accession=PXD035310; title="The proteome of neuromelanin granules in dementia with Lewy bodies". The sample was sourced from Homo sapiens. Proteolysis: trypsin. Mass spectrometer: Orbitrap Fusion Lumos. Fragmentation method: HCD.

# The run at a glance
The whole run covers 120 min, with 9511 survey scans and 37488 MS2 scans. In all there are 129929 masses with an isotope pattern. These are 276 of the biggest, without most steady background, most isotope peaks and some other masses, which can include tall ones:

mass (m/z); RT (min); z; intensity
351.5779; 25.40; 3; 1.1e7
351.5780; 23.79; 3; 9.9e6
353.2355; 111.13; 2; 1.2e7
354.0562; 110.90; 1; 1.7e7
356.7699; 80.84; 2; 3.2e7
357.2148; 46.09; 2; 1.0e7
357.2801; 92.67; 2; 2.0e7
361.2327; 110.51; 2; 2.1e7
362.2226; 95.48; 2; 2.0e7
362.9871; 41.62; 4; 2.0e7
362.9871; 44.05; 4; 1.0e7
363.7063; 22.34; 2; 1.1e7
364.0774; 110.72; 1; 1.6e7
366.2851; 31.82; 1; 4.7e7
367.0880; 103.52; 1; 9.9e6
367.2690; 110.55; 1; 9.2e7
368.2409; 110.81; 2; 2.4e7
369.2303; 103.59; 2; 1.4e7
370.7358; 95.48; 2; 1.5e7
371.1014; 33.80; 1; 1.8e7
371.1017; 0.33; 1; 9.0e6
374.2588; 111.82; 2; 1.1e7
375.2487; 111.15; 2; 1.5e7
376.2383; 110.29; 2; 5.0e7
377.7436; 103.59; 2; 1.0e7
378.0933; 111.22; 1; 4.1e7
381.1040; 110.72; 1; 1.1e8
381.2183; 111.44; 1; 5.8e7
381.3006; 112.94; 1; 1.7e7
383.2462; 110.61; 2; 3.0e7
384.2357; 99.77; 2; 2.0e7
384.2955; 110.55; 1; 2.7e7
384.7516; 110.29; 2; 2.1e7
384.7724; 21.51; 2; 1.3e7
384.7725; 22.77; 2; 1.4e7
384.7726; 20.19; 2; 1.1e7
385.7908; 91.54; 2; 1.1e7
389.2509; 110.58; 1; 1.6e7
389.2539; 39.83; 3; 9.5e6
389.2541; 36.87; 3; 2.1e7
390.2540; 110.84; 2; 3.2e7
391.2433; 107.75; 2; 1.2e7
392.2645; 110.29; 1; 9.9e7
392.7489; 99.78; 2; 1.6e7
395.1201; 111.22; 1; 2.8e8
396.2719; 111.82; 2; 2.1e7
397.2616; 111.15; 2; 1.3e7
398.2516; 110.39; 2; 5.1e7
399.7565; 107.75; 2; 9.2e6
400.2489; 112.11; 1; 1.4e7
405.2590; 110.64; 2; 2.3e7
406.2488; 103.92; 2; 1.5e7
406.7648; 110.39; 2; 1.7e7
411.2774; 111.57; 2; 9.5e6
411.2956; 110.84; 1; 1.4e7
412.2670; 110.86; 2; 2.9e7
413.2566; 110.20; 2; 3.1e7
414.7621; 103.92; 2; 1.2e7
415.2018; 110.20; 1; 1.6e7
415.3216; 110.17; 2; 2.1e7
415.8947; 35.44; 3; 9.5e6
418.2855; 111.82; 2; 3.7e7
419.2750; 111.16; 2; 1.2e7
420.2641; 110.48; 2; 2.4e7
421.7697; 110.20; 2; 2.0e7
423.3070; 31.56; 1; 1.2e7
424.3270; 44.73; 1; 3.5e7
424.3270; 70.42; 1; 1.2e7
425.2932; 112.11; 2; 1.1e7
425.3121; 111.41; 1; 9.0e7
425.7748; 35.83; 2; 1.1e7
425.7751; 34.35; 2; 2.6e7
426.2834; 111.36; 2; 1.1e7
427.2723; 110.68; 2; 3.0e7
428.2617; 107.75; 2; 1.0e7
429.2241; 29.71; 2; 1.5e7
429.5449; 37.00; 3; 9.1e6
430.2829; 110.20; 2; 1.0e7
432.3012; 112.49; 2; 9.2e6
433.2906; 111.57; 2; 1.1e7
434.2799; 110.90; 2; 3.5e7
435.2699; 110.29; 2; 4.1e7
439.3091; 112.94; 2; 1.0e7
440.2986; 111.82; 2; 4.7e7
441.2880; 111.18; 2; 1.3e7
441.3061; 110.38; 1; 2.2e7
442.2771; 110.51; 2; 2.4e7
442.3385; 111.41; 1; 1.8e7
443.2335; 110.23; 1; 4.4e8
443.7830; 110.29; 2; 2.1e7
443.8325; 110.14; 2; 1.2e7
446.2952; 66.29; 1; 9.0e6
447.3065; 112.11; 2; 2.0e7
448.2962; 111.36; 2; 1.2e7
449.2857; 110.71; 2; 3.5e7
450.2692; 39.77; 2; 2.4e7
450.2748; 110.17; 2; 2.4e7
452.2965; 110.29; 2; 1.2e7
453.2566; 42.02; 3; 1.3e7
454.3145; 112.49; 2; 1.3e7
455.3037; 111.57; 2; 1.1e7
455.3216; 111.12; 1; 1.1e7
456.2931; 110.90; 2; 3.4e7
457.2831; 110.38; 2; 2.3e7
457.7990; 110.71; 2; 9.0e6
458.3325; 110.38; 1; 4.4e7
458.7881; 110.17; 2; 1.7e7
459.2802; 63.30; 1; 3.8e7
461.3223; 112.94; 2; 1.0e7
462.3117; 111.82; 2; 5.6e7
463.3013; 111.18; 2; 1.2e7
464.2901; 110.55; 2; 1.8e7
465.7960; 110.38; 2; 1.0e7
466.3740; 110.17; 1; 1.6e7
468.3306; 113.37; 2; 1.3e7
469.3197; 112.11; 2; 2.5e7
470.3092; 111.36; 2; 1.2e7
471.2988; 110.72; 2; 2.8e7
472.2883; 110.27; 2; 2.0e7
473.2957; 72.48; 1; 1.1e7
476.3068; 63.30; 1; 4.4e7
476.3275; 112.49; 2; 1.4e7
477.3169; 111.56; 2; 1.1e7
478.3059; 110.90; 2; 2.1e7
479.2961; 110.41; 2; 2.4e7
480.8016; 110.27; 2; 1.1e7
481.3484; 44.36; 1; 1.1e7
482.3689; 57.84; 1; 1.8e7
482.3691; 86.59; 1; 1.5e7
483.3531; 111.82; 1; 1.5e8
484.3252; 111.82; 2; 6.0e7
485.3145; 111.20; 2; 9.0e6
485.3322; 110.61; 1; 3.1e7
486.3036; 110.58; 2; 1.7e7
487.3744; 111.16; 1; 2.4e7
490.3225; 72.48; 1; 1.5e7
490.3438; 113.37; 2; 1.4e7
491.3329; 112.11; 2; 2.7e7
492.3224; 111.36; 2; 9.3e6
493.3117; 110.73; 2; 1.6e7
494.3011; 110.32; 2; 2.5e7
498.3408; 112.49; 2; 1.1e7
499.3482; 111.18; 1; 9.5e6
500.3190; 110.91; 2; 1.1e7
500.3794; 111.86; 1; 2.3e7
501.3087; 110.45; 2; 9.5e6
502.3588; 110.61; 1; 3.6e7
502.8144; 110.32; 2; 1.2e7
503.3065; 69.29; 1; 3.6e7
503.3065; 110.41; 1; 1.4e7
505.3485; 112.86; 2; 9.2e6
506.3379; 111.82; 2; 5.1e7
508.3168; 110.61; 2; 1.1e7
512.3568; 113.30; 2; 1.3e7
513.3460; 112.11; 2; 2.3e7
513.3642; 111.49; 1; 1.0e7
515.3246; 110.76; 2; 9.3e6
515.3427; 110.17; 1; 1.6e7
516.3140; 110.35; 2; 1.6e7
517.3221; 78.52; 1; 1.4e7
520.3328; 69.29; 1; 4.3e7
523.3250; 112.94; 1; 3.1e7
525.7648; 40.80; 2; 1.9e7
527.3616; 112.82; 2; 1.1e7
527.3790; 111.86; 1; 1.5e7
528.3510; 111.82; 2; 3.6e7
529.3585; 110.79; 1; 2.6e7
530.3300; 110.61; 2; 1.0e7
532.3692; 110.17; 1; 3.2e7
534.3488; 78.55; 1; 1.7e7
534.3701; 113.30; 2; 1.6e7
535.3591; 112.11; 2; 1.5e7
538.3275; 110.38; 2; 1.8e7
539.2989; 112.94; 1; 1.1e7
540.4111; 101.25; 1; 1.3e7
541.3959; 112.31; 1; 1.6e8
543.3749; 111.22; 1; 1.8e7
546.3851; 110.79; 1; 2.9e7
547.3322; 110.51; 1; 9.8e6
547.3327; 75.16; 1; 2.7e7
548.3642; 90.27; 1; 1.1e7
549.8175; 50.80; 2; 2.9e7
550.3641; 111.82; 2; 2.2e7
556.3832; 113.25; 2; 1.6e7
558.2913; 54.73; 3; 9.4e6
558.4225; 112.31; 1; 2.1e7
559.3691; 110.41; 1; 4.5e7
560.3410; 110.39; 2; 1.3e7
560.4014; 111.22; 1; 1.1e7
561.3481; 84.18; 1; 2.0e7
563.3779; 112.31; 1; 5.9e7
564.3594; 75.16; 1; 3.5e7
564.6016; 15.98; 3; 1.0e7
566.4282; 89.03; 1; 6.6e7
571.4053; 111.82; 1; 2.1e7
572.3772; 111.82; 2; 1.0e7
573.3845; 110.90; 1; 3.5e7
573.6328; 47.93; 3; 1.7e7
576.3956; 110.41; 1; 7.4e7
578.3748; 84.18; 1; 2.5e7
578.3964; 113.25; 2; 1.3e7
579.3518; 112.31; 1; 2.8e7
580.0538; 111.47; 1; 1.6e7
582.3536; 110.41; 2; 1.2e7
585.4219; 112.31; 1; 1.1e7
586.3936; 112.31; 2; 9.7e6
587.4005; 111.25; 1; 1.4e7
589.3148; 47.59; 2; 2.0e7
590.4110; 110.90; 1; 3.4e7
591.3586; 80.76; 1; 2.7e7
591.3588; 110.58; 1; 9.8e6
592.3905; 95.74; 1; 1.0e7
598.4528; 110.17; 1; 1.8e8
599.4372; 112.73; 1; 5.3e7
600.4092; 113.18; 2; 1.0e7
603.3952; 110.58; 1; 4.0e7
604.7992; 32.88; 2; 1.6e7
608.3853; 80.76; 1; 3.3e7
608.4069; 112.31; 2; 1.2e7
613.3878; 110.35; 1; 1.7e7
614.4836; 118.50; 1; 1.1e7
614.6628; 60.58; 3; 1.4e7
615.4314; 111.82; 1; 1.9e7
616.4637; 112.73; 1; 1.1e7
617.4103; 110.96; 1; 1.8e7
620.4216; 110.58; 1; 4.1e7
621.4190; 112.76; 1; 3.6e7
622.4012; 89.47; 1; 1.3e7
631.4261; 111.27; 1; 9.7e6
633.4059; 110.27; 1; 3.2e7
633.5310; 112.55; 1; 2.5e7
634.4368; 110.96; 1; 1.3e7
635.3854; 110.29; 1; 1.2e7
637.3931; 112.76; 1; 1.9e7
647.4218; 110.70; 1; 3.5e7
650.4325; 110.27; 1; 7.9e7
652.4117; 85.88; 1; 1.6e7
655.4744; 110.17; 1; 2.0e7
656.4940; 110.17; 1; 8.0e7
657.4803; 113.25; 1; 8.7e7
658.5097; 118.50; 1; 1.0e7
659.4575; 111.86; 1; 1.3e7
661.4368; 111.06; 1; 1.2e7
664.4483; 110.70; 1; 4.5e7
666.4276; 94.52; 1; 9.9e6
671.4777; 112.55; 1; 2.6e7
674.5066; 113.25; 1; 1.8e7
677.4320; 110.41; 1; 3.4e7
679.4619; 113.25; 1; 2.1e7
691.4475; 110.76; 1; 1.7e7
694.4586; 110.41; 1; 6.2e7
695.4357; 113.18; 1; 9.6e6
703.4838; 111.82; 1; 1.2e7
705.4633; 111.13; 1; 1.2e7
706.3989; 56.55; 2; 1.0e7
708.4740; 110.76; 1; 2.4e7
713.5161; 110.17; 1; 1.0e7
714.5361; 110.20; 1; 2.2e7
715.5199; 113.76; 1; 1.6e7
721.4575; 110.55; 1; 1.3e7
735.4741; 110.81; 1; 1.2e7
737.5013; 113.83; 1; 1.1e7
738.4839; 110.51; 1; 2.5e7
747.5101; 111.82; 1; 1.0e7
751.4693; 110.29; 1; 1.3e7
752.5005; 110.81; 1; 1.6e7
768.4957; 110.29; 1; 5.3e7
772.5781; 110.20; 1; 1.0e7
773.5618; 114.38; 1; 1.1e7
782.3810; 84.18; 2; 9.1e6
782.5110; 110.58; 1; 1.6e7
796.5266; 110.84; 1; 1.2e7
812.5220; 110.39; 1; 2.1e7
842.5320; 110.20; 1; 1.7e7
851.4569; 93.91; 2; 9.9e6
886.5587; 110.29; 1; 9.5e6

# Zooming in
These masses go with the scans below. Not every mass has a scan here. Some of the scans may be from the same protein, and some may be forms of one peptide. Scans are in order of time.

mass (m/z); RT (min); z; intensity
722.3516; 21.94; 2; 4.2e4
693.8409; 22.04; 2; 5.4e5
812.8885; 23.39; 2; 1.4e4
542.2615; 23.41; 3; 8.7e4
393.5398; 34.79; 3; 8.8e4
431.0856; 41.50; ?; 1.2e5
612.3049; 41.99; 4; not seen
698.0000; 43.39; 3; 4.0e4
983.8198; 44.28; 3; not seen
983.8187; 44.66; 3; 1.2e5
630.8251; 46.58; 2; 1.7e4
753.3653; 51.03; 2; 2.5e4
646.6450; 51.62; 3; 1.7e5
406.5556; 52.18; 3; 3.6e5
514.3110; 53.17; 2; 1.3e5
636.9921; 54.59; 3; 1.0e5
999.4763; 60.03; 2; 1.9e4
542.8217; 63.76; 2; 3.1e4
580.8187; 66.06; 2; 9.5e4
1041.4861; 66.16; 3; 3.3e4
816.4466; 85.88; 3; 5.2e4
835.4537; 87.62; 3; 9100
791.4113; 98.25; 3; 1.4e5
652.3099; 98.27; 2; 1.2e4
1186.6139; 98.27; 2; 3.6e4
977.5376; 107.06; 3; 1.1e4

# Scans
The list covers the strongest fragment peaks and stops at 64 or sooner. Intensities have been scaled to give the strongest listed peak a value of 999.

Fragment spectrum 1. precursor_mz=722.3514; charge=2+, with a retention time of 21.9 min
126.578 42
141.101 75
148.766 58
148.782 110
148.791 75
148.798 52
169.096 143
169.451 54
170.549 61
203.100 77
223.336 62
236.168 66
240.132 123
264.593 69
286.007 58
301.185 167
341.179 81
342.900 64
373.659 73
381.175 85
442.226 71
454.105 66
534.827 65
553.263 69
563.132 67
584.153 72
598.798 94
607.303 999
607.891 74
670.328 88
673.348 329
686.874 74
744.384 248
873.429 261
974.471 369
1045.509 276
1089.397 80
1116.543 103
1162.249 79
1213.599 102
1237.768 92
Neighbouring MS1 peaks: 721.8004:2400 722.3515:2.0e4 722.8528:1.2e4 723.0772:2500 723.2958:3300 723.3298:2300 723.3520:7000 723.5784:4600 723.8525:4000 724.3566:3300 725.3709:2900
Proposed peptide: unidentified

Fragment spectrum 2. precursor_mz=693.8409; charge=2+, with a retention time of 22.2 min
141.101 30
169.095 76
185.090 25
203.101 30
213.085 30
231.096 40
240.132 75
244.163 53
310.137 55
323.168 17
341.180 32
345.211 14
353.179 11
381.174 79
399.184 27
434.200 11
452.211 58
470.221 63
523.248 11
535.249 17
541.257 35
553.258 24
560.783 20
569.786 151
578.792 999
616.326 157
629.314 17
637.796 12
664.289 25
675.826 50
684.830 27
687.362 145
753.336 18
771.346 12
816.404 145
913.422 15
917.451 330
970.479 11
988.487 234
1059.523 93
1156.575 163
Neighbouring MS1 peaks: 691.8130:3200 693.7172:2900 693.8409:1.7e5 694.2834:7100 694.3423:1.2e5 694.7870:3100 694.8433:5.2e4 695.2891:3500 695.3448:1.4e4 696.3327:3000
Proposed peptide: ETPAATEAPSSTPK
Reliability: 99%
Other contenders: none in contention
Identified fragments:
mz,ion
244.163,y2
345.211,y3
616.326,y6
687.362,y7
816.404,y8
917.451,y9
988.487,y10
1059.523,y11
1156.575,y12
578.792,y12^2
629.314,y13^2
231.096,b2
399.184,b4
470.221,b5
771.346,b8
970.479,y10-H2O
569.786,y12-H2O^2
213.085,b2-H2O
310.137,b3-H2O
381.174,b4-H2O
452.211,b5-H2O
553.258,b6-H2O
753.336,b8-H2O
203.101,a2
684.830,p-H2O^2
141.101,int PA-CO
169.095,int PA
185.090,int PS
240.132,int PAA
341.180,int TPAA
541.257,int PAATEA

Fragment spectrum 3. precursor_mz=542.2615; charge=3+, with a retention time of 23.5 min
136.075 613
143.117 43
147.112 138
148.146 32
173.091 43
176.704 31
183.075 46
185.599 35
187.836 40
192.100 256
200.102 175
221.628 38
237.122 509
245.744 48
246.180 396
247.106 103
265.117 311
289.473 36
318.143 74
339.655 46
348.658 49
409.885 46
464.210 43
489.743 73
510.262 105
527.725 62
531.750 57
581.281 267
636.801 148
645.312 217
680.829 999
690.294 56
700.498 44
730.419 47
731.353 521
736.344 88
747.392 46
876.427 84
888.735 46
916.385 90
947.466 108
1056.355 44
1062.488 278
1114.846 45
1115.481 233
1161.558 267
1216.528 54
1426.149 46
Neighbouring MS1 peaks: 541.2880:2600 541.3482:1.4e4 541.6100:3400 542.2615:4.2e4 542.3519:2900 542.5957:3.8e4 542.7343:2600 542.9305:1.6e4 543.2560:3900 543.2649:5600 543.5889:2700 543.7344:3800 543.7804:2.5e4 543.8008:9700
Proposed peptide: YTAQVDAEEKEDVK
Reliability: 99%
Other contenders: none in contention
Identified fragments:
mz,ion
147.112,y1
246.180,y2
747.392,y6
876.427,y7
947.466,y8
1062.488,y9
531.750,y9^2
1161.558,y10
581.281,y10^2
645.312,y11^2
680.829,y12^2
731.353,y13^2
265.117,b2
464.210,b4
690.294,b12^2
636.801,y11-NH3^2
247.106,b2-H2O
318.143,b3-H2O
237.122,a2
173.091,int TA
200.102,int AQ
136.075,Y immonium

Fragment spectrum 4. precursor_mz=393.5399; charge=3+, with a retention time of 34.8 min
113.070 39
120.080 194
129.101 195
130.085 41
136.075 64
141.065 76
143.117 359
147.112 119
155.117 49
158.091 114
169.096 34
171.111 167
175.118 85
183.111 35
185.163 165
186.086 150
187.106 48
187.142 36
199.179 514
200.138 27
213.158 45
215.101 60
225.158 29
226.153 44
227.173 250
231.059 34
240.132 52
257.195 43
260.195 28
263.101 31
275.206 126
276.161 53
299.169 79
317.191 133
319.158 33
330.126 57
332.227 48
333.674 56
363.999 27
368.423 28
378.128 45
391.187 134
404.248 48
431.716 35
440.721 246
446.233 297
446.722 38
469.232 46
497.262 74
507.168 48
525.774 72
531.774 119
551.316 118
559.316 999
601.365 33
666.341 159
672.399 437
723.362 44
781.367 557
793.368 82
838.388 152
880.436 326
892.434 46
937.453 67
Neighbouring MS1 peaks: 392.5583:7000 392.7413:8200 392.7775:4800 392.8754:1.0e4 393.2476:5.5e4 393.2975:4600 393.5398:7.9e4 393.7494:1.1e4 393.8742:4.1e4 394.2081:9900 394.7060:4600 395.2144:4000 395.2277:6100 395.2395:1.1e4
Proposed peptide: (+57.02)-AGLVDDFEKK
Reliability: 85%
Other contenders: none in contention
Identified fragments:
mz,ion
147.112,y1
275.206,y2
404.248,y3
551.316,y4
276.161,y4^2
666.341,y5
333.674,y5^2
781.367,y6
391.187,y6^2
880.436,y7
440.721,y7^2
497.262,y8^2
525.774,y9^2
186.086,b2
299.169,b3
129.101,y1-H2O
130.085,y1-NH3
257.195,y2-H2O
431.716,y7-H2O^2
158.091,a2
330.126,int VDD
378.128,int DDF
507.168,int DDFE
120.080,F immonium

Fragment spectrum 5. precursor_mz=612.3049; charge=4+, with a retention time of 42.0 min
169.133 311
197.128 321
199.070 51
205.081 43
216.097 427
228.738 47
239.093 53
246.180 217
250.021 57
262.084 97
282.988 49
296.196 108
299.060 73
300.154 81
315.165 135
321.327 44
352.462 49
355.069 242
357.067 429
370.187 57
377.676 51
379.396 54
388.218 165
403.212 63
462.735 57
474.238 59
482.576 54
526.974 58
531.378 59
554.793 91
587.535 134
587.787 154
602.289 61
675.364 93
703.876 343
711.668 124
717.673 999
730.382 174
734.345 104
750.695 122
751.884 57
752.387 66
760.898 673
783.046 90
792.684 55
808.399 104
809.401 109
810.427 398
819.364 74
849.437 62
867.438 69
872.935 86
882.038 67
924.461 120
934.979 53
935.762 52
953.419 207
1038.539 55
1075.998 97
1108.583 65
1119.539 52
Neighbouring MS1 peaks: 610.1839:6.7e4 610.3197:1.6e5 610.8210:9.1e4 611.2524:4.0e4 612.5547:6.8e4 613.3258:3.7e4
Proposed peptide: VPVPEDKYTAQVDAEEK(+57.02)EDVK
Reliability: 10%
Other contenders: VPVPEDKYTAQVDAEEKED(+57.02)VK, 10%; VPVPEDKYTAQVDAEEKE(+57.02)DVK, 5%
Localization is not certain.
Identified fragments under the best match:
mz,ion
246.180,y2
675.364,y5
1075.998,y18^2
717.673,y18^3
750.695,y19^3
783.046,y20^3
587.535,y20^4
197.128,b2
296.196,b3
734.345,b19^3
169.133,a2
587.787,y20^4 isotope

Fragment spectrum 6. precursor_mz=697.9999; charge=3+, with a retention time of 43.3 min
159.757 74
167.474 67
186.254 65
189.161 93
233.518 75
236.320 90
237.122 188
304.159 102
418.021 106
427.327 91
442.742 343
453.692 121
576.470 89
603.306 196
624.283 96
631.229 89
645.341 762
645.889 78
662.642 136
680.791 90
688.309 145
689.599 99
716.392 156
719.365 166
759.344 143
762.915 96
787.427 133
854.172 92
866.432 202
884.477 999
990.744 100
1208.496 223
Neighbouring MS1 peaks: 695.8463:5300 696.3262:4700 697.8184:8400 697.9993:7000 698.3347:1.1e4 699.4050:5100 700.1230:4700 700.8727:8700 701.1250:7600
Proposed peptide: KTDDVEAM(+15.99)SSQPALALDER
Reliability: 90%
Other contenders: none in contention
Identified fragments:
mz,ion
304.159,y2
603.306,y5
716.392,y6
787.427,y7
884.477,y8
442.742,y8^2
688.309,b6
759.344,b7
453.692,b8^2
1208.496,b11

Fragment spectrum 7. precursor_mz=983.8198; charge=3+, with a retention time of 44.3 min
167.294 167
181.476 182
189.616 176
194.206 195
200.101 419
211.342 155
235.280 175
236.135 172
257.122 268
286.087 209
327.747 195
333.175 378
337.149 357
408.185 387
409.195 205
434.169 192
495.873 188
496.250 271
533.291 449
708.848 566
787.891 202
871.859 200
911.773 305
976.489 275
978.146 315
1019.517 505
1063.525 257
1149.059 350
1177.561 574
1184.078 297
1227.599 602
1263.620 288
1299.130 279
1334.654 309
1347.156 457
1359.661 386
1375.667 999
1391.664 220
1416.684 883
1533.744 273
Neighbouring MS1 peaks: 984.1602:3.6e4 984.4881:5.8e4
Proposed peptide: AQGPAASAEEPKPVEAPAANSDQTVTVK(+57.02)E
Reliability: 25%
Other contenders: AQGPAASAEEPKPVEAPAANSDQTVTVKE(+57.02), 10%
Localization is not certain.
Identified fragments under the best match:
mz,ion
333.175,y2
533.291,y4
976.489,y8
1063.525,y9
1177.561,y10
1416.684,y13
708.848,y13^2
1019.517,y19^2
1184.078,y22^2
1227.599,y23^2
1347.156,y26^2
1375.667,y27^2
200.101,b2
257.122,b3
496.250,b6
1533.744,b16
337.149,b4-NH3
408.185,b5-NH3
978.146,p-NH3^3

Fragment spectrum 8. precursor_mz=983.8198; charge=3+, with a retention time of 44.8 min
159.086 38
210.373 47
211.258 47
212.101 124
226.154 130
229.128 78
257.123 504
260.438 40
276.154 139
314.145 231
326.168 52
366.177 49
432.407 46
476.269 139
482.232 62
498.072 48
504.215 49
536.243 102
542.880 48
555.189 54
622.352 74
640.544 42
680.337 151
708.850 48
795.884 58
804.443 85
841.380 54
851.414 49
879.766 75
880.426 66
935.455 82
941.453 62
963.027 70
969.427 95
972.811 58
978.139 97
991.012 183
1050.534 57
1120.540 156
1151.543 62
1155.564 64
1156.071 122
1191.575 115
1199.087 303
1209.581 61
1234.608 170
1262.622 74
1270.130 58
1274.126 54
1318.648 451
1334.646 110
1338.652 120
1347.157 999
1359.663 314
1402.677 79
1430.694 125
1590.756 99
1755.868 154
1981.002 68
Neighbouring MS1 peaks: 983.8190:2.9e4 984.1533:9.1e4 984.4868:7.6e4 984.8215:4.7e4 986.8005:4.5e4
Proposed peptide: (+57.02)-AQGPAASAEEPKPVEAPAANSDQTVTVKE
Reliability: 55%
Other contenders: none in contention
Identified fragments:
mz,ion
276.154,y2
476.269,y4
804.443,y7
1120.540,y10
1191.575,y11
1262.622,y12
1359.663,y13
680.337,y13^2
1430.694,y14
1755.868,y17
1981.002,y19
991.012,y19^2
1155.564,y22^2
1199.087,y23^2
1234.608,y24^2
1270.130,y25^2
1318.648,y26^2
1347.157,y27^2
257.123,b2
314.145,b3
482.232,b5
969.427,b10
1590.756,b16
795.884,b16^2
1338.652,y27-NH3^2
1402.677,y28-NH3^2
536.243,b6-NH3
229.128,a2
978.139,p-NH3^3
226.154,int PK
326.168,int PVE
622.352,int PKPVEA
1156.071,y22^2 isotope

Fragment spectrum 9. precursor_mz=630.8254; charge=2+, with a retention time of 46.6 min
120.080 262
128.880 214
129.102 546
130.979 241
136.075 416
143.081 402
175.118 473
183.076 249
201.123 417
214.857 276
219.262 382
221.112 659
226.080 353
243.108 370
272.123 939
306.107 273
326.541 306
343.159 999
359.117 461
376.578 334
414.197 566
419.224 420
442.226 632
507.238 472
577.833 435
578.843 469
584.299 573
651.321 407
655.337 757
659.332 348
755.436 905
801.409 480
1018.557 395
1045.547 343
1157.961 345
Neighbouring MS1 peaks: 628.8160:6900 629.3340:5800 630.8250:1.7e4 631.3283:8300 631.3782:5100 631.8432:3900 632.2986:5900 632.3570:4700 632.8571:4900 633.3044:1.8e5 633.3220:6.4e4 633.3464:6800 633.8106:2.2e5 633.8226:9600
Proposed peptide: AAEAVAAAVGTGATT
Reliability: 99%
Other contenders: none in contention
Identified fragments:
mz,ion
221.112,y2
507.238,y6
143.081,b2
272.123,b3
343.159,b4
442.226,b5
584.299,b7
655.337,b8
659.332,y8-H2O
801.409,y10-H2O

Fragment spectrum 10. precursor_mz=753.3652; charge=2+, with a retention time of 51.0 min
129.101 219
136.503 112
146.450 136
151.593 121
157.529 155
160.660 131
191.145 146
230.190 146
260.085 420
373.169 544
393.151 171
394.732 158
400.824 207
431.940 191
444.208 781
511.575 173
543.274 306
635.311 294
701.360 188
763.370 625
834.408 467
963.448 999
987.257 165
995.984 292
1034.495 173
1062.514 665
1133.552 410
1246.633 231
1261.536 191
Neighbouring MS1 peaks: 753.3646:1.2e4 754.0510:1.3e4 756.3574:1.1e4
Proposed peptide: (+57.02)-SDLAVEAGAPYAER
Reliability: 70%
Other contenders: none in contention
Identified fragments:
mz,ion
635.311,y5
763.370,y7
834.408,y8
963.448,y9
1062.514,y10
1133.552,y11
1246.633,y12
260.085,b2
373.169,b3
444.208,b4
543.274,b5

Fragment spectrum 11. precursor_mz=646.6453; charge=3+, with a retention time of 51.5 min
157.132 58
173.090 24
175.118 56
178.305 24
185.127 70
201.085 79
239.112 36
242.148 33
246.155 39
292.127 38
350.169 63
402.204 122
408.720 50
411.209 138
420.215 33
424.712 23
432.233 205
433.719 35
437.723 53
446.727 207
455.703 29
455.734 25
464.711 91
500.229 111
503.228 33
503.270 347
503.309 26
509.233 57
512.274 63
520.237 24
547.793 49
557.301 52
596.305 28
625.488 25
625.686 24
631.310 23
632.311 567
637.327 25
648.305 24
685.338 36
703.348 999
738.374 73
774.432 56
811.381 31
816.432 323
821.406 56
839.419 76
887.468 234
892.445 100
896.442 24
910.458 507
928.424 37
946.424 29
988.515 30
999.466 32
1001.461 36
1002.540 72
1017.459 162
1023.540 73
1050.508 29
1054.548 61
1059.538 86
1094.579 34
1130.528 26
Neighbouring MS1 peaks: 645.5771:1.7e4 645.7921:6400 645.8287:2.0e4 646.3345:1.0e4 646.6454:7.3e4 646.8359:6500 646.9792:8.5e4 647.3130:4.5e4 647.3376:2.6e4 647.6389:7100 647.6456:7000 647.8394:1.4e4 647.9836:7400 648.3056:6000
Proposed peptide: GSNRSSLMDTADGVPVSSR with an M+2 precursor
Reliability: 25%
Other contenders: GSN(+0.98)RSSLMDTADGVPVSSR with an M+1 precursor, 20%
A deamidated peptide is hard to tell from a heavier isotope of the unmodified one.
Identified fragments under the best match:
mz,ion
175.118,y1
816.432,y8
408.720,y8^2
887.468,y9
988.515,y10
839.419,y16^2
896.442,y17^2
685.338,b7-NH3

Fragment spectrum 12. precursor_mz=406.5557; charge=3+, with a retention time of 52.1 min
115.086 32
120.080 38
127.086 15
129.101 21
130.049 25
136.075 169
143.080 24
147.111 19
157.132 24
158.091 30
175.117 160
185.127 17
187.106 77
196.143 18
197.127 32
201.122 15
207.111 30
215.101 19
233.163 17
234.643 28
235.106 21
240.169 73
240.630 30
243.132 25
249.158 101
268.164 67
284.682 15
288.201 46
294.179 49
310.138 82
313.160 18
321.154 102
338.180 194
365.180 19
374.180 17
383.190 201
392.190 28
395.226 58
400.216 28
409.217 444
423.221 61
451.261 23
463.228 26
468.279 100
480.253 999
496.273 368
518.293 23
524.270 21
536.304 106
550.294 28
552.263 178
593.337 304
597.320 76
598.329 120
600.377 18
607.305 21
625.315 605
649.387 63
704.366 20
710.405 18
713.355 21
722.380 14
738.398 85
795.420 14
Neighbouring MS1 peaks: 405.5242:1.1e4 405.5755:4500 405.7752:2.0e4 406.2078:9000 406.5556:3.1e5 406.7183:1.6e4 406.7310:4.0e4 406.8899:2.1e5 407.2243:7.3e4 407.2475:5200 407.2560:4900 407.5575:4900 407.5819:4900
Proposed peptide: (+57.02)-LPEVEVPQHL
Reliability: 40%
Other contenders: none in contention
Identified fragments:
mz,ion
593.337,y5
722.380,y6
524.270,y9^2
268.164,b2
496.273,b4
625.315,b5
704.366,y6-H2O
607.305,b5-H2O
240.169,a2
468.279,a4
597.320,a5

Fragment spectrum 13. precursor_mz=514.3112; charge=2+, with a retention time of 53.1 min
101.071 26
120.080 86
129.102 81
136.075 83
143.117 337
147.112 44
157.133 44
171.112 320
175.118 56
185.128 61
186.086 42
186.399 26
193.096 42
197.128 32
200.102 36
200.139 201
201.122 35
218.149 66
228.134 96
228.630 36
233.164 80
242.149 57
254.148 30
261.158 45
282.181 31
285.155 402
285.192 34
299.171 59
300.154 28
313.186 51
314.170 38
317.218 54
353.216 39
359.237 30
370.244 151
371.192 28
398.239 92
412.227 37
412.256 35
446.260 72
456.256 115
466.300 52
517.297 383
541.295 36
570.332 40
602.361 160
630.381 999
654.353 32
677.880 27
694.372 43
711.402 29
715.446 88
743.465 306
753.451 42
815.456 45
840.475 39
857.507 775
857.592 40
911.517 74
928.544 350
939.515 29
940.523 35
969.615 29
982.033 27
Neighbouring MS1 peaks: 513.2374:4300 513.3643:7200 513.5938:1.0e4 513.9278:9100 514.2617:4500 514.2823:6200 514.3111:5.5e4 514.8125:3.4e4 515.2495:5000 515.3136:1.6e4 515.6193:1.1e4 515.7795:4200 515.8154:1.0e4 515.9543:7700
Proposed peptide: VANIIAEVAK
Reliability: 99%
Other contenders: none in contention
Identified fragments:
mz,ion
147.112,y1
218.149,y2
317.218,y3
446.260,y4
517.297,y5
630.381,y6
743.465,y7
857.507,y8
928.544,y9
171.112,b2
285.155,b3
398.239,b4
711.402,b7
129.102,y1-H2O
200.139,y2-H2O
201.122,y2-NH3
840.475,y8-NH3
911.517,y9-NH3
694.372,b7-NH3
143.117,a2
370.244,a4
157.133,int IA-CO
185.128,int IA
186.086,int AN
228.134,int NI
299.171,int ANI
300.154,int AEV
314.170,int IAE
371.192,int AEVA
412.256,int ANII

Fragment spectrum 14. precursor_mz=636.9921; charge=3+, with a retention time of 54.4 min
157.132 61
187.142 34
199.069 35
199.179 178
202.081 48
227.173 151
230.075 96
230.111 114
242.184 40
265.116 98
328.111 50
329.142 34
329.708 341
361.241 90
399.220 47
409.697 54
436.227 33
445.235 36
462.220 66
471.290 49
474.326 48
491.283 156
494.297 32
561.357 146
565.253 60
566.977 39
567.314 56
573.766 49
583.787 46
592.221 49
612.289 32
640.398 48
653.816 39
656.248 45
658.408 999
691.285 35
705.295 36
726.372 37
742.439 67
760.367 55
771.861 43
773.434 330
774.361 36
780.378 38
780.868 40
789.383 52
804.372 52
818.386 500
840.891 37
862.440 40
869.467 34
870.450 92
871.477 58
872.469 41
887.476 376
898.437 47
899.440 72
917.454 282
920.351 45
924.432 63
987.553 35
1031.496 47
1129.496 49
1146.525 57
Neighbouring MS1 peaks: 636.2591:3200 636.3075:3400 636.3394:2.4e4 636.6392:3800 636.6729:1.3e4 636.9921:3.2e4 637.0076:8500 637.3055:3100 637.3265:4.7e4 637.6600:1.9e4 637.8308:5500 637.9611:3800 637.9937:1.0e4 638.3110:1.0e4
Proposed peptide: ILYMTD(+57.02)EVNDPSLTIK
Reliability: 25%
Other contenders: ILYM(+57.02)TDEVNDPSLTIK, 25%; ILYMTDE(+57.02)VNDPSLTIK, 20%
Localization is not certain.
Identified fragments under the best match:
mz,ion
361.241,y3
474.326,y4
561.357,y5
658.408,y6
329.708,y6^2
773.434,y7
887.476,y8
760.367,y13^2
898.437,y15^2
227.173,b2
242.184,y2-H2O
640.398,y6-H2O
869.467,y8-H2O
870.450,y8-NH3
199.179,a2
202.081,int ND-CO
230.075,int ND
329.142,int VND
399.220,int PSLT

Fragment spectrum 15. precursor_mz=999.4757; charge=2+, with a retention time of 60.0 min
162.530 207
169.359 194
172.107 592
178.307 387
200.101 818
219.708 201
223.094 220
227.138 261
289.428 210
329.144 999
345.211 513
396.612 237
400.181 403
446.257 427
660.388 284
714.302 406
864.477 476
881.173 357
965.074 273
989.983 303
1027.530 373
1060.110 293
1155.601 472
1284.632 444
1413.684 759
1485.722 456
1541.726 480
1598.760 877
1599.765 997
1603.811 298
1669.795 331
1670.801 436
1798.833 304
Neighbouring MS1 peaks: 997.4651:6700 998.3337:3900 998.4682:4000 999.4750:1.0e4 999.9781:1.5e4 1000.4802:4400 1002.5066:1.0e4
Proposed peptide: (+57.02)-AAEAGGAEEQYGFLTTPTK
Reliability: 70%
Other contenders: none in contention
Identified fragments:
mz,ion
345.211,y3
446.257,y4
660.388,y6
864.477,y8
1027.530,y9
1155.601,y10
1284.632,y11
1413.684,y12
1541.726,y14
1598.760,y15
1669.795,y16
1798.833,y17
200.101,b2
329.144,b3
400.181,b4
714.302,b8
172.107,a2
1599.765,y15 isotope
1670.801,y16 isotope

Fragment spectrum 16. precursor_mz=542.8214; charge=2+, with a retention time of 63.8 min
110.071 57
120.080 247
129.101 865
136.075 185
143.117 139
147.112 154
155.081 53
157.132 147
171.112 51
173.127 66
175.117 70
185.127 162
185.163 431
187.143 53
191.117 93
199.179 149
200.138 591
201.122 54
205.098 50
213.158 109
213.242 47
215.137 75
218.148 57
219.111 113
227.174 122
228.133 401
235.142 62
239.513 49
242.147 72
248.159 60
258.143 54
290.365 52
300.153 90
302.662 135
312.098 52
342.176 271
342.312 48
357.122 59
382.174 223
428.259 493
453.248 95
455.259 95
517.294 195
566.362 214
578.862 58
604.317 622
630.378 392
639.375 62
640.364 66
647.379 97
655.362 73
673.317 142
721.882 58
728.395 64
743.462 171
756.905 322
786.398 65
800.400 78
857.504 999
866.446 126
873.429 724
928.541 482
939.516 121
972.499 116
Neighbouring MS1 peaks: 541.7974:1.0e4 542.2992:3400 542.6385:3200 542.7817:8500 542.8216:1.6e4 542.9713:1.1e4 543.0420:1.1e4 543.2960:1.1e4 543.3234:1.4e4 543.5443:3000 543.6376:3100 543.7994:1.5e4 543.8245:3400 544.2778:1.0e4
Compared with scan 13, this peptide measures about 57.02 Da heavier. Shared peaks include that scan's y1, y2, y5, y6, y7, y8 and y9. Shifted by that mass: scan 13's b2 to 228.133, b3 to 342.176, b4 to 455.259.
Proposed peptide: (+57.02)-VANIIAEVAK
Reliability: 80%
Other contenders: none in contention
Identified fragments:
mz,ion
147.112,y1
218.148,y2
517.294,y5
630.378,y6
743.462,y7
857.504,y8
928.541,y9
228.133,b2
342.176,b3
455.259,b4
639.375,b6
201.122,y2-NH3
129.101,a1
200.138,a2
143.117,int VA-CO
157.132,int IA-CO
171.112,int VA
185.127,int IA
199.179,int II-CO
227.174,int II
300.153,int AEV

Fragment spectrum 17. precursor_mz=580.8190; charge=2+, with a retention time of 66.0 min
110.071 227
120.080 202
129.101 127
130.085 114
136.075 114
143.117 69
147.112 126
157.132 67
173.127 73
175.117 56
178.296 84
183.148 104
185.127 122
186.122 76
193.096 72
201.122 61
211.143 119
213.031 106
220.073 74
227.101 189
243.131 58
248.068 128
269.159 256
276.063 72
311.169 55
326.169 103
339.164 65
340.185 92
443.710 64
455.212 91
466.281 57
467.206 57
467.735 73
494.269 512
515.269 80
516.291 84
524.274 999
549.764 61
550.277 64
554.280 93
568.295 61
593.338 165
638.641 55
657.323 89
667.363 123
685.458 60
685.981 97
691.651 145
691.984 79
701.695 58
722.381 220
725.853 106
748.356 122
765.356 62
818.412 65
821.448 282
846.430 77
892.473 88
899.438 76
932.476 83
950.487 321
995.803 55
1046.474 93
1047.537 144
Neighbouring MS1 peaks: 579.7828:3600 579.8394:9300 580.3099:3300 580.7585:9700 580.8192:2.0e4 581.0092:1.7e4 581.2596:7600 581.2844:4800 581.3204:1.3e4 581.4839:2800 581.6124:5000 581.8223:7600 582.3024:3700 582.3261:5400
Proposed peptide: LPEVEVPQHL
Reliability: 99%
Other contenders: none in contention
Identified fragments:
mz,ion
269.159,y2
494.269,y4
593.338,y5
722.381,y6
821.448,y7
950.487,y8
1047.537,y9
524.274,y9^2
211.143,b2
340.185,b3
568.295,b5
667.363,b6
892.473,b8
515.269,b9^2
932.476,y8-H2O
183.148,a2
227.101,int PE
326.169,int PEV
455.212,int PEVE
554.280,int PEVEV
110.071,H immonium

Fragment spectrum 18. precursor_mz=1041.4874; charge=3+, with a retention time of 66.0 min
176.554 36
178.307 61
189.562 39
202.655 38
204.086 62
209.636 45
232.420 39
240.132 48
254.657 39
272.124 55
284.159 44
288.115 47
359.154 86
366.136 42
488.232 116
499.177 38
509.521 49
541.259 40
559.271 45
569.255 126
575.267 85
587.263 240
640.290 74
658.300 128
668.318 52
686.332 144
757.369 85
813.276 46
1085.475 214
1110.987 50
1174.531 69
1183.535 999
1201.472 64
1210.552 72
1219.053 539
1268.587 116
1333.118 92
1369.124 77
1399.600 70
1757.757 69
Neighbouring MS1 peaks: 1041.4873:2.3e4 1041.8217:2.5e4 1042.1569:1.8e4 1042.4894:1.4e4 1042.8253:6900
Proposed peptide: VSAEAEVAPVSPEVTQEVVEEHC(+57.02)ASPEDK
Reliability: 90%
Other contenders: none in contention
Identified fragments:
mz,ion
488.232,y4
575.267,y5
1201.472,y10
1399.600,y12
1757.757,y15
1085.475,y19^2
1183.535,y21^2
1219.053,y22^2
1268.587,y23^2
1333.118,y24^2
587.263,b6
686.332,b7
757.369,b8
1174.531,y21-H2O^2
1210.552,y22-NH3^2
240.132,b3-H2O
569.255,b6-H2O
668.318,b7-H2O
559.271,a6
272.124,int AEA
284.159,int PVS
288.115,int SAE
359.154,int TQE

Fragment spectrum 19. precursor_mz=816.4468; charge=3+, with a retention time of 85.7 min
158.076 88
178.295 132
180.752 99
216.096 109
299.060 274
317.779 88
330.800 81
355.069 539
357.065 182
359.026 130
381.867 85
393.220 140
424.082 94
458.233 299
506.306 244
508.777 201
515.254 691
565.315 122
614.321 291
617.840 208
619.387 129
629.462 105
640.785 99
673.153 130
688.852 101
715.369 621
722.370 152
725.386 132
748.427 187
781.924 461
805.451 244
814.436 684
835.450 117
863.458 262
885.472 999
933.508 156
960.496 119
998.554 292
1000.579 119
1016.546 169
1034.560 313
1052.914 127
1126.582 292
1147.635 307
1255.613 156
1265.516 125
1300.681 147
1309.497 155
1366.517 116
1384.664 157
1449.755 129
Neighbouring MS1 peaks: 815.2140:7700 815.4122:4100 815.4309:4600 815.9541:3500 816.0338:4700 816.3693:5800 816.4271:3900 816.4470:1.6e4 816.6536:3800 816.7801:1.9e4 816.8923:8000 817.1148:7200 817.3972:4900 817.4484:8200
Proposed peptide: AVLAHVDVQTLSSQLAVTVGPGER
Reliability: 99%
Other contenders: none in contention
Identified fragments:
mz,ion
458.233,y4
515.254,y5
614.321,y6
715.369,y7
814.436,y8
885.472,y9
998.554,y10
1300.681,y13
805.451,b8
933.508,b9
1034.560,b10
1147.635,b11
617.840,b12^2
1449.755,b14
725.386,b14^2
781.924,b15^2
1016.546,b10-H2O
508.777,b10-H2O^2
565.315,b11-H2O^2
216.096,int SQ

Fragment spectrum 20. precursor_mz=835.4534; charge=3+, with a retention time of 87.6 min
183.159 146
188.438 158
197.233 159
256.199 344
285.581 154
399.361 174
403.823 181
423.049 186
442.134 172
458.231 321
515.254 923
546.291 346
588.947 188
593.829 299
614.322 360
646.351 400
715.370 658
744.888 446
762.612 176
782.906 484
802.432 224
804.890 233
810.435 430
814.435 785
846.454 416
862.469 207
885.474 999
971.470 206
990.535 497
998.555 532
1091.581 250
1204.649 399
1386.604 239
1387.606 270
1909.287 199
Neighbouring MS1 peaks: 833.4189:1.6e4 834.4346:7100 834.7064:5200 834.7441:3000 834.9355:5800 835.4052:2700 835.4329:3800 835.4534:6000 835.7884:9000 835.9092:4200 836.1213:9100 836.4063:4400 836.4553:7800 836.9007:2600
Proposed peptide: AVLAH(+57.02)VDVQTLSSQLAVTVGPGER
Reliability: 35%
Other contenders: AVLAHVD(+57.02)VQTLSSQLAVTVGPGER, 10%; (+57.02)-AVLAHVDVQTLSSQLAVTVGPGER, 5%
Localization is not certain.
Identified fragments under the best match:
mz,ion
458.231,y4
515.254,y5
614.322,y6
715.370,y7
814.435,y8
885.474,y9
998.555,y10
862.469,b8
990.535,b9
1091.581,b10
546.291,b10^2
1204.649,b11
646.351,b12^2
810.435,b15^2
593.829,b11-H2O^2
744.888,b14-H2O^2
256.199,a3

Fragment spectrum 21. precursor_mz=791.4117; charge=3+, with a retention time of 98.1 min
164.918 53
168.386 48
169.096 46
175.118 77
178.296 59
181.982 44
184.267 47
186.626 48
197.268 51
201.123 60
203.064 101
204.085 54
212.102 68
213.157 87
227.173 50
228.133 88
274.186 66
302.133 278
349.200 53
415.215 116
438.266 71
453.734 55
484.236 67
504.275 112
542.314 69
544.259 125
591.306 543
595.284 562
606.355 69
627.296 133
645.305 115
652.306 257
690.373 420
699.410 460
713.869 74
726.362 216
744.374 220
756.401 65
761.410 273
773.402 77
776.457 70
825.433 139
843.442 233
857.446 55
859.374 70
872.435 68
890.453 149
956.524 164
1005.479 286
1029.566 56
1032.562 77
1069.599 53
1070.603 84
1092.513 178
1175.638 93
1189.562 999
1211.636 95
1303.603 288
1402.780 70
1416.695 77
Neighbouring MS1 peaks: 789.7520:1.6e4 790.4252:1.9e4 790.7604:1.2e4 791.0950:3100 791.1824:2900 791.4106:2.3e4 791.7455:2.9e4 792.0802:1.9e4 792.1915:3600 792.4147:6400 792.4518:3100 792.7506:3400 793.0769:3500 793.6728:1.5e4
Proposed peptide: SDVLETVVLINPSDEAVSTEVR
Reliability: 99%
Other contenders: none in contention
Identified fragments:
mz,ion
175.118,y1
274.186,y2
504.275,y4
591.306,y5
690.373,y6
761.410,y7
890.453,y8
1005.479,y9
1092.513,y10
1189.562,y11
595.284,y11^2
1303.603,y12
652.306,y12^2
1416.695,y13
203.064,b2
302.133,b3
415.215,b4
544.259,b5
645.305,b6
744.374,b7
843.442,b8
956.524,b9
1069.599,b10
872.435,y8-H2O
627.296,b6-H2O
726.362,b7-H2O
825.433,b8-H2O
201.123,int TV
212.102,int NP
213.157,int VL
227.173,int LI
228.133,int IN
438.266,int LINP

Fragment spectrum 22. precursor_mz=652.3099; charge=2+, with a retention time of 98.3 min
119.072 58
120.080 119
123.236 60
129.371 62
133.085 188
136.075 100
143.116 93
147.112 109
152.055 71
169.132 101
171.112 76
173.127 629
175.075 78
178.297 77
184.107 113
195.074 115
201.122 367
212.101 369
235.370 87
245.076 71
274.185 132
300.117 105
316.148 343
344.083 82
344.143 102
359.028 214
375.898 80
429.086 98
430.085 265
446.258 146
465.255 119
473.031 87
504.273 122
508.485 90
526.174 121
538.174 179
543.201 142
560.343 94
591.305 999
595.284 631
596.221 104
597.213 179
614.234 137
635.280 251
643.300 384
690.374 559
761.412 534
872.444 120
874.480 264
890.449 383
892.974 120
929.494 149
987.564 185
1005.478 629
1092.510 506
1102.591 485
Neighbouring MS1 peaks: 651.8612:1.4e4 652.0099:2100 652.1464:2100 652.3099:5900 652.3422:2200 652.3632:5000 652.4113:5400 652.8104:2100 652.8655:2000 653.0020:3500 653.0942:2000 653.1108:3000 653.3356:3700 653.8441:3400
Against scan 21, the neutral mass is about 1068.61 Da lighter. The two peak together, so the shorter may have broken off the longer in the ion source. Shared peaks include scan 21's y4, y5, y6, y7, y8, y9, y10 and y11^2.
Proposed peptide: NPSDEAVSTEVR
Reliability: 99%
Other contenders: none in contention
Identified fragments:
mz,ion
274.185,y2
504.273,y4
591.305,y5
690.374,y6
761.412,y7
890.449,y8
1005.478,y9
1092.510,y10
595.284,y11^2
212.101,b2
543.201,b5
614.234,b6
872.444,y8-H2O
195.074,b2-NH3
526.174,b5-NH3
596.221,b6-H2O
597.213,b6-NH3
184.107,a2
643.300,p-H2O^2
143.116,int AV-CO
171.112,int AV
245.076,int DE
300.117,int PSD

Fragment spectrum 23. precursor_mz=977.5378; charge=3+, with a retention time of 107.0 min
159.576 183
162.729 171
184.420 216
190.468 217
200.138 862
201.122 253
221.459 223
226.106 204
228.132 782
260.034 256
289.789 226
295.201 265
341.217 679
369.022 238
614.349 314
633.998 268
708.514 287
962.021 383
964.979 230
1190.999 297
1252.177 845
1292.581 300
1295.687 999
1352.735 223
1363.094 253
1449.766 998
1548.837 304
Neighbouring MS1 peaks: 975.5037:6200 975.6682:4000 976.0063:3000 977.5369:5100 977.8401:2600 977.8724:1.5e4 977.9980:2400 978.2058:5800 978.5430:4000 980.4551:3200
Proposed peptide: NLISPDLGVVFLNVPENLK(+57.02)NPEPNIK
Reliability: 15%
Other contenders: NLISPDLGVVFLNVPE(+57.02)NLKNPEPNIK, 10%; NLISPDLGVVFLNVPENLKNPE(+57.02)PNIK, 10%
Localization is not certain.
Identified fragments under the best match:
mz,ion
1352.735,y11
1449.766,y12
1548.837,y13
962.021,y16^2
1252.177,y22^2
1295.687,y23^2
228.132,b2
341.217,b3
200.138,a2
201.122,int IS

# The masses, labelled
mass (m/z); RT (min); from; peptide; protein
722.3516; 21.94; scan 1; not assigned; -
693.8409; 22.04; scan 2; ETPAATEAPSSTPK; BASP1
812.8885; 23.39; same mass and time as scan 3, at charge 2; YTAQVDAEEKEDVK; ATP5PD
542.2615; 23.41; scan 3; YTAQVDAEEKEDVK; ATP5PD
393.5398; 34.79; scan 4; (+57.02)-AGLVDDFEKK; ATP5PD
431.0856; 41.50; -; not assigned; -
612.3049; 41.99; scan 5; VPVPEDKYTAQVDAEEK(+57.02)EDVK (only a guess); ATP5PD, if the peptide is right
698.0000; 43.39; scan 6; KTDDVEAM(+15.99)SSQPALALDER; MAP1B
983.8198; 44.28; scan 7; AQGPAASAEEPKPVEAPAANSDQTVTVK(+57.02)E (only a guess); BASP1, if the peptide is right
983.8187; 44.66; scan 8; (+57.02)-AQGPAASAEEPKPVEAPAANSDQTVTVKE (uncertain); BASP1, if the peptide is right
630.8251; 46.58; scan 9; AAEAVAAAVGTGATT; MAP1B
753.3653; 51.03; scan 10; (+57.02)-SDLAVEAGAPYAER (uncertain); IGSF8, if the peptide is right
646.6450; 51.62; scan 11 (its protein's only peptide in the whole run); GSNRSSLMDTADGVPVSSR with an M+2 precursor (only a guess); DIP2B, if the peptide is right (rests on one peptide)
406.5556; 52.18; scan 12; (+57.02)-LPEVEVPQHL (only a guess); NUCB1, if the peptide is right
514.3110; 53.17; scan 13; VANIIAEVAK; RAP1GDS1
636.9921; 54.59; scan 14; ILYMTD(+57.02)EVNDPSLTIK (only a guess); MT-CO2, if the peptide is right
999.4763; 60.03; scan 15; (+57.02)-AAEAGGAEEQYGFLTTPTK (uncertain); MAP1B, if the peptide is right
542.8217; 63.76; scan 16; (+57.02)-VANIIAEVAK (uncertain); RAP1GDS1, if the peptide is right
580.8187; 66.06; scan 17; LPEVEVPQHL; NUCB1
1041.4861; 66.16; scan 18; VSAEAEVAPVSPEVTQEVVEEHC(+57.02)ASPEDK; MAP1B
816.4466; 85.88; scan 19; AVLAHVDVQTLSSQLAVTVGPGER; IGSF8
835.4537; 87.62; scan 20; AVLAH(+57.02)VDVQTLSSQLAVTVGPGER (only a guess); IGSF8, if the peptide is right
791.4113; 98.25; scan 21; SDVLETVVLINPSDEAVSTEVR; MAP1B
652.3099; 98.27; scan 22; NPSDEAVSTEVR; MAP1B
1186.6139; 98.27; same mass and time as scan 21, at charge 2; SDVLETVVLINPSDEAVSTEVR; MAP1B
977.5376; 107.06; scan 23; NLISPDLGVVFLNVPENLK(+57.02)NPEPNIK (only a guess); MAP1B, if the peptide is right

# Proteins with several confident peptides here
- Scans 3 and 4: 2 peptides of ATP synthase peripheral stalk subunit d, mitochondrial (ATP5PD, O75947). These scans cover residues 64-73 and 86-99 of its 161 residues. Scan 5 may belong here too.
- Scans 6, 9, 18, 21 and 22: 5 peptides of Microtubule-associated protein 1B (MAP1B, P46821). These scans cover residues 104-125, 791-805, 1288-1316 and 1477-1495 of its 2468 residues. Scans 15 and 23 may belong here too.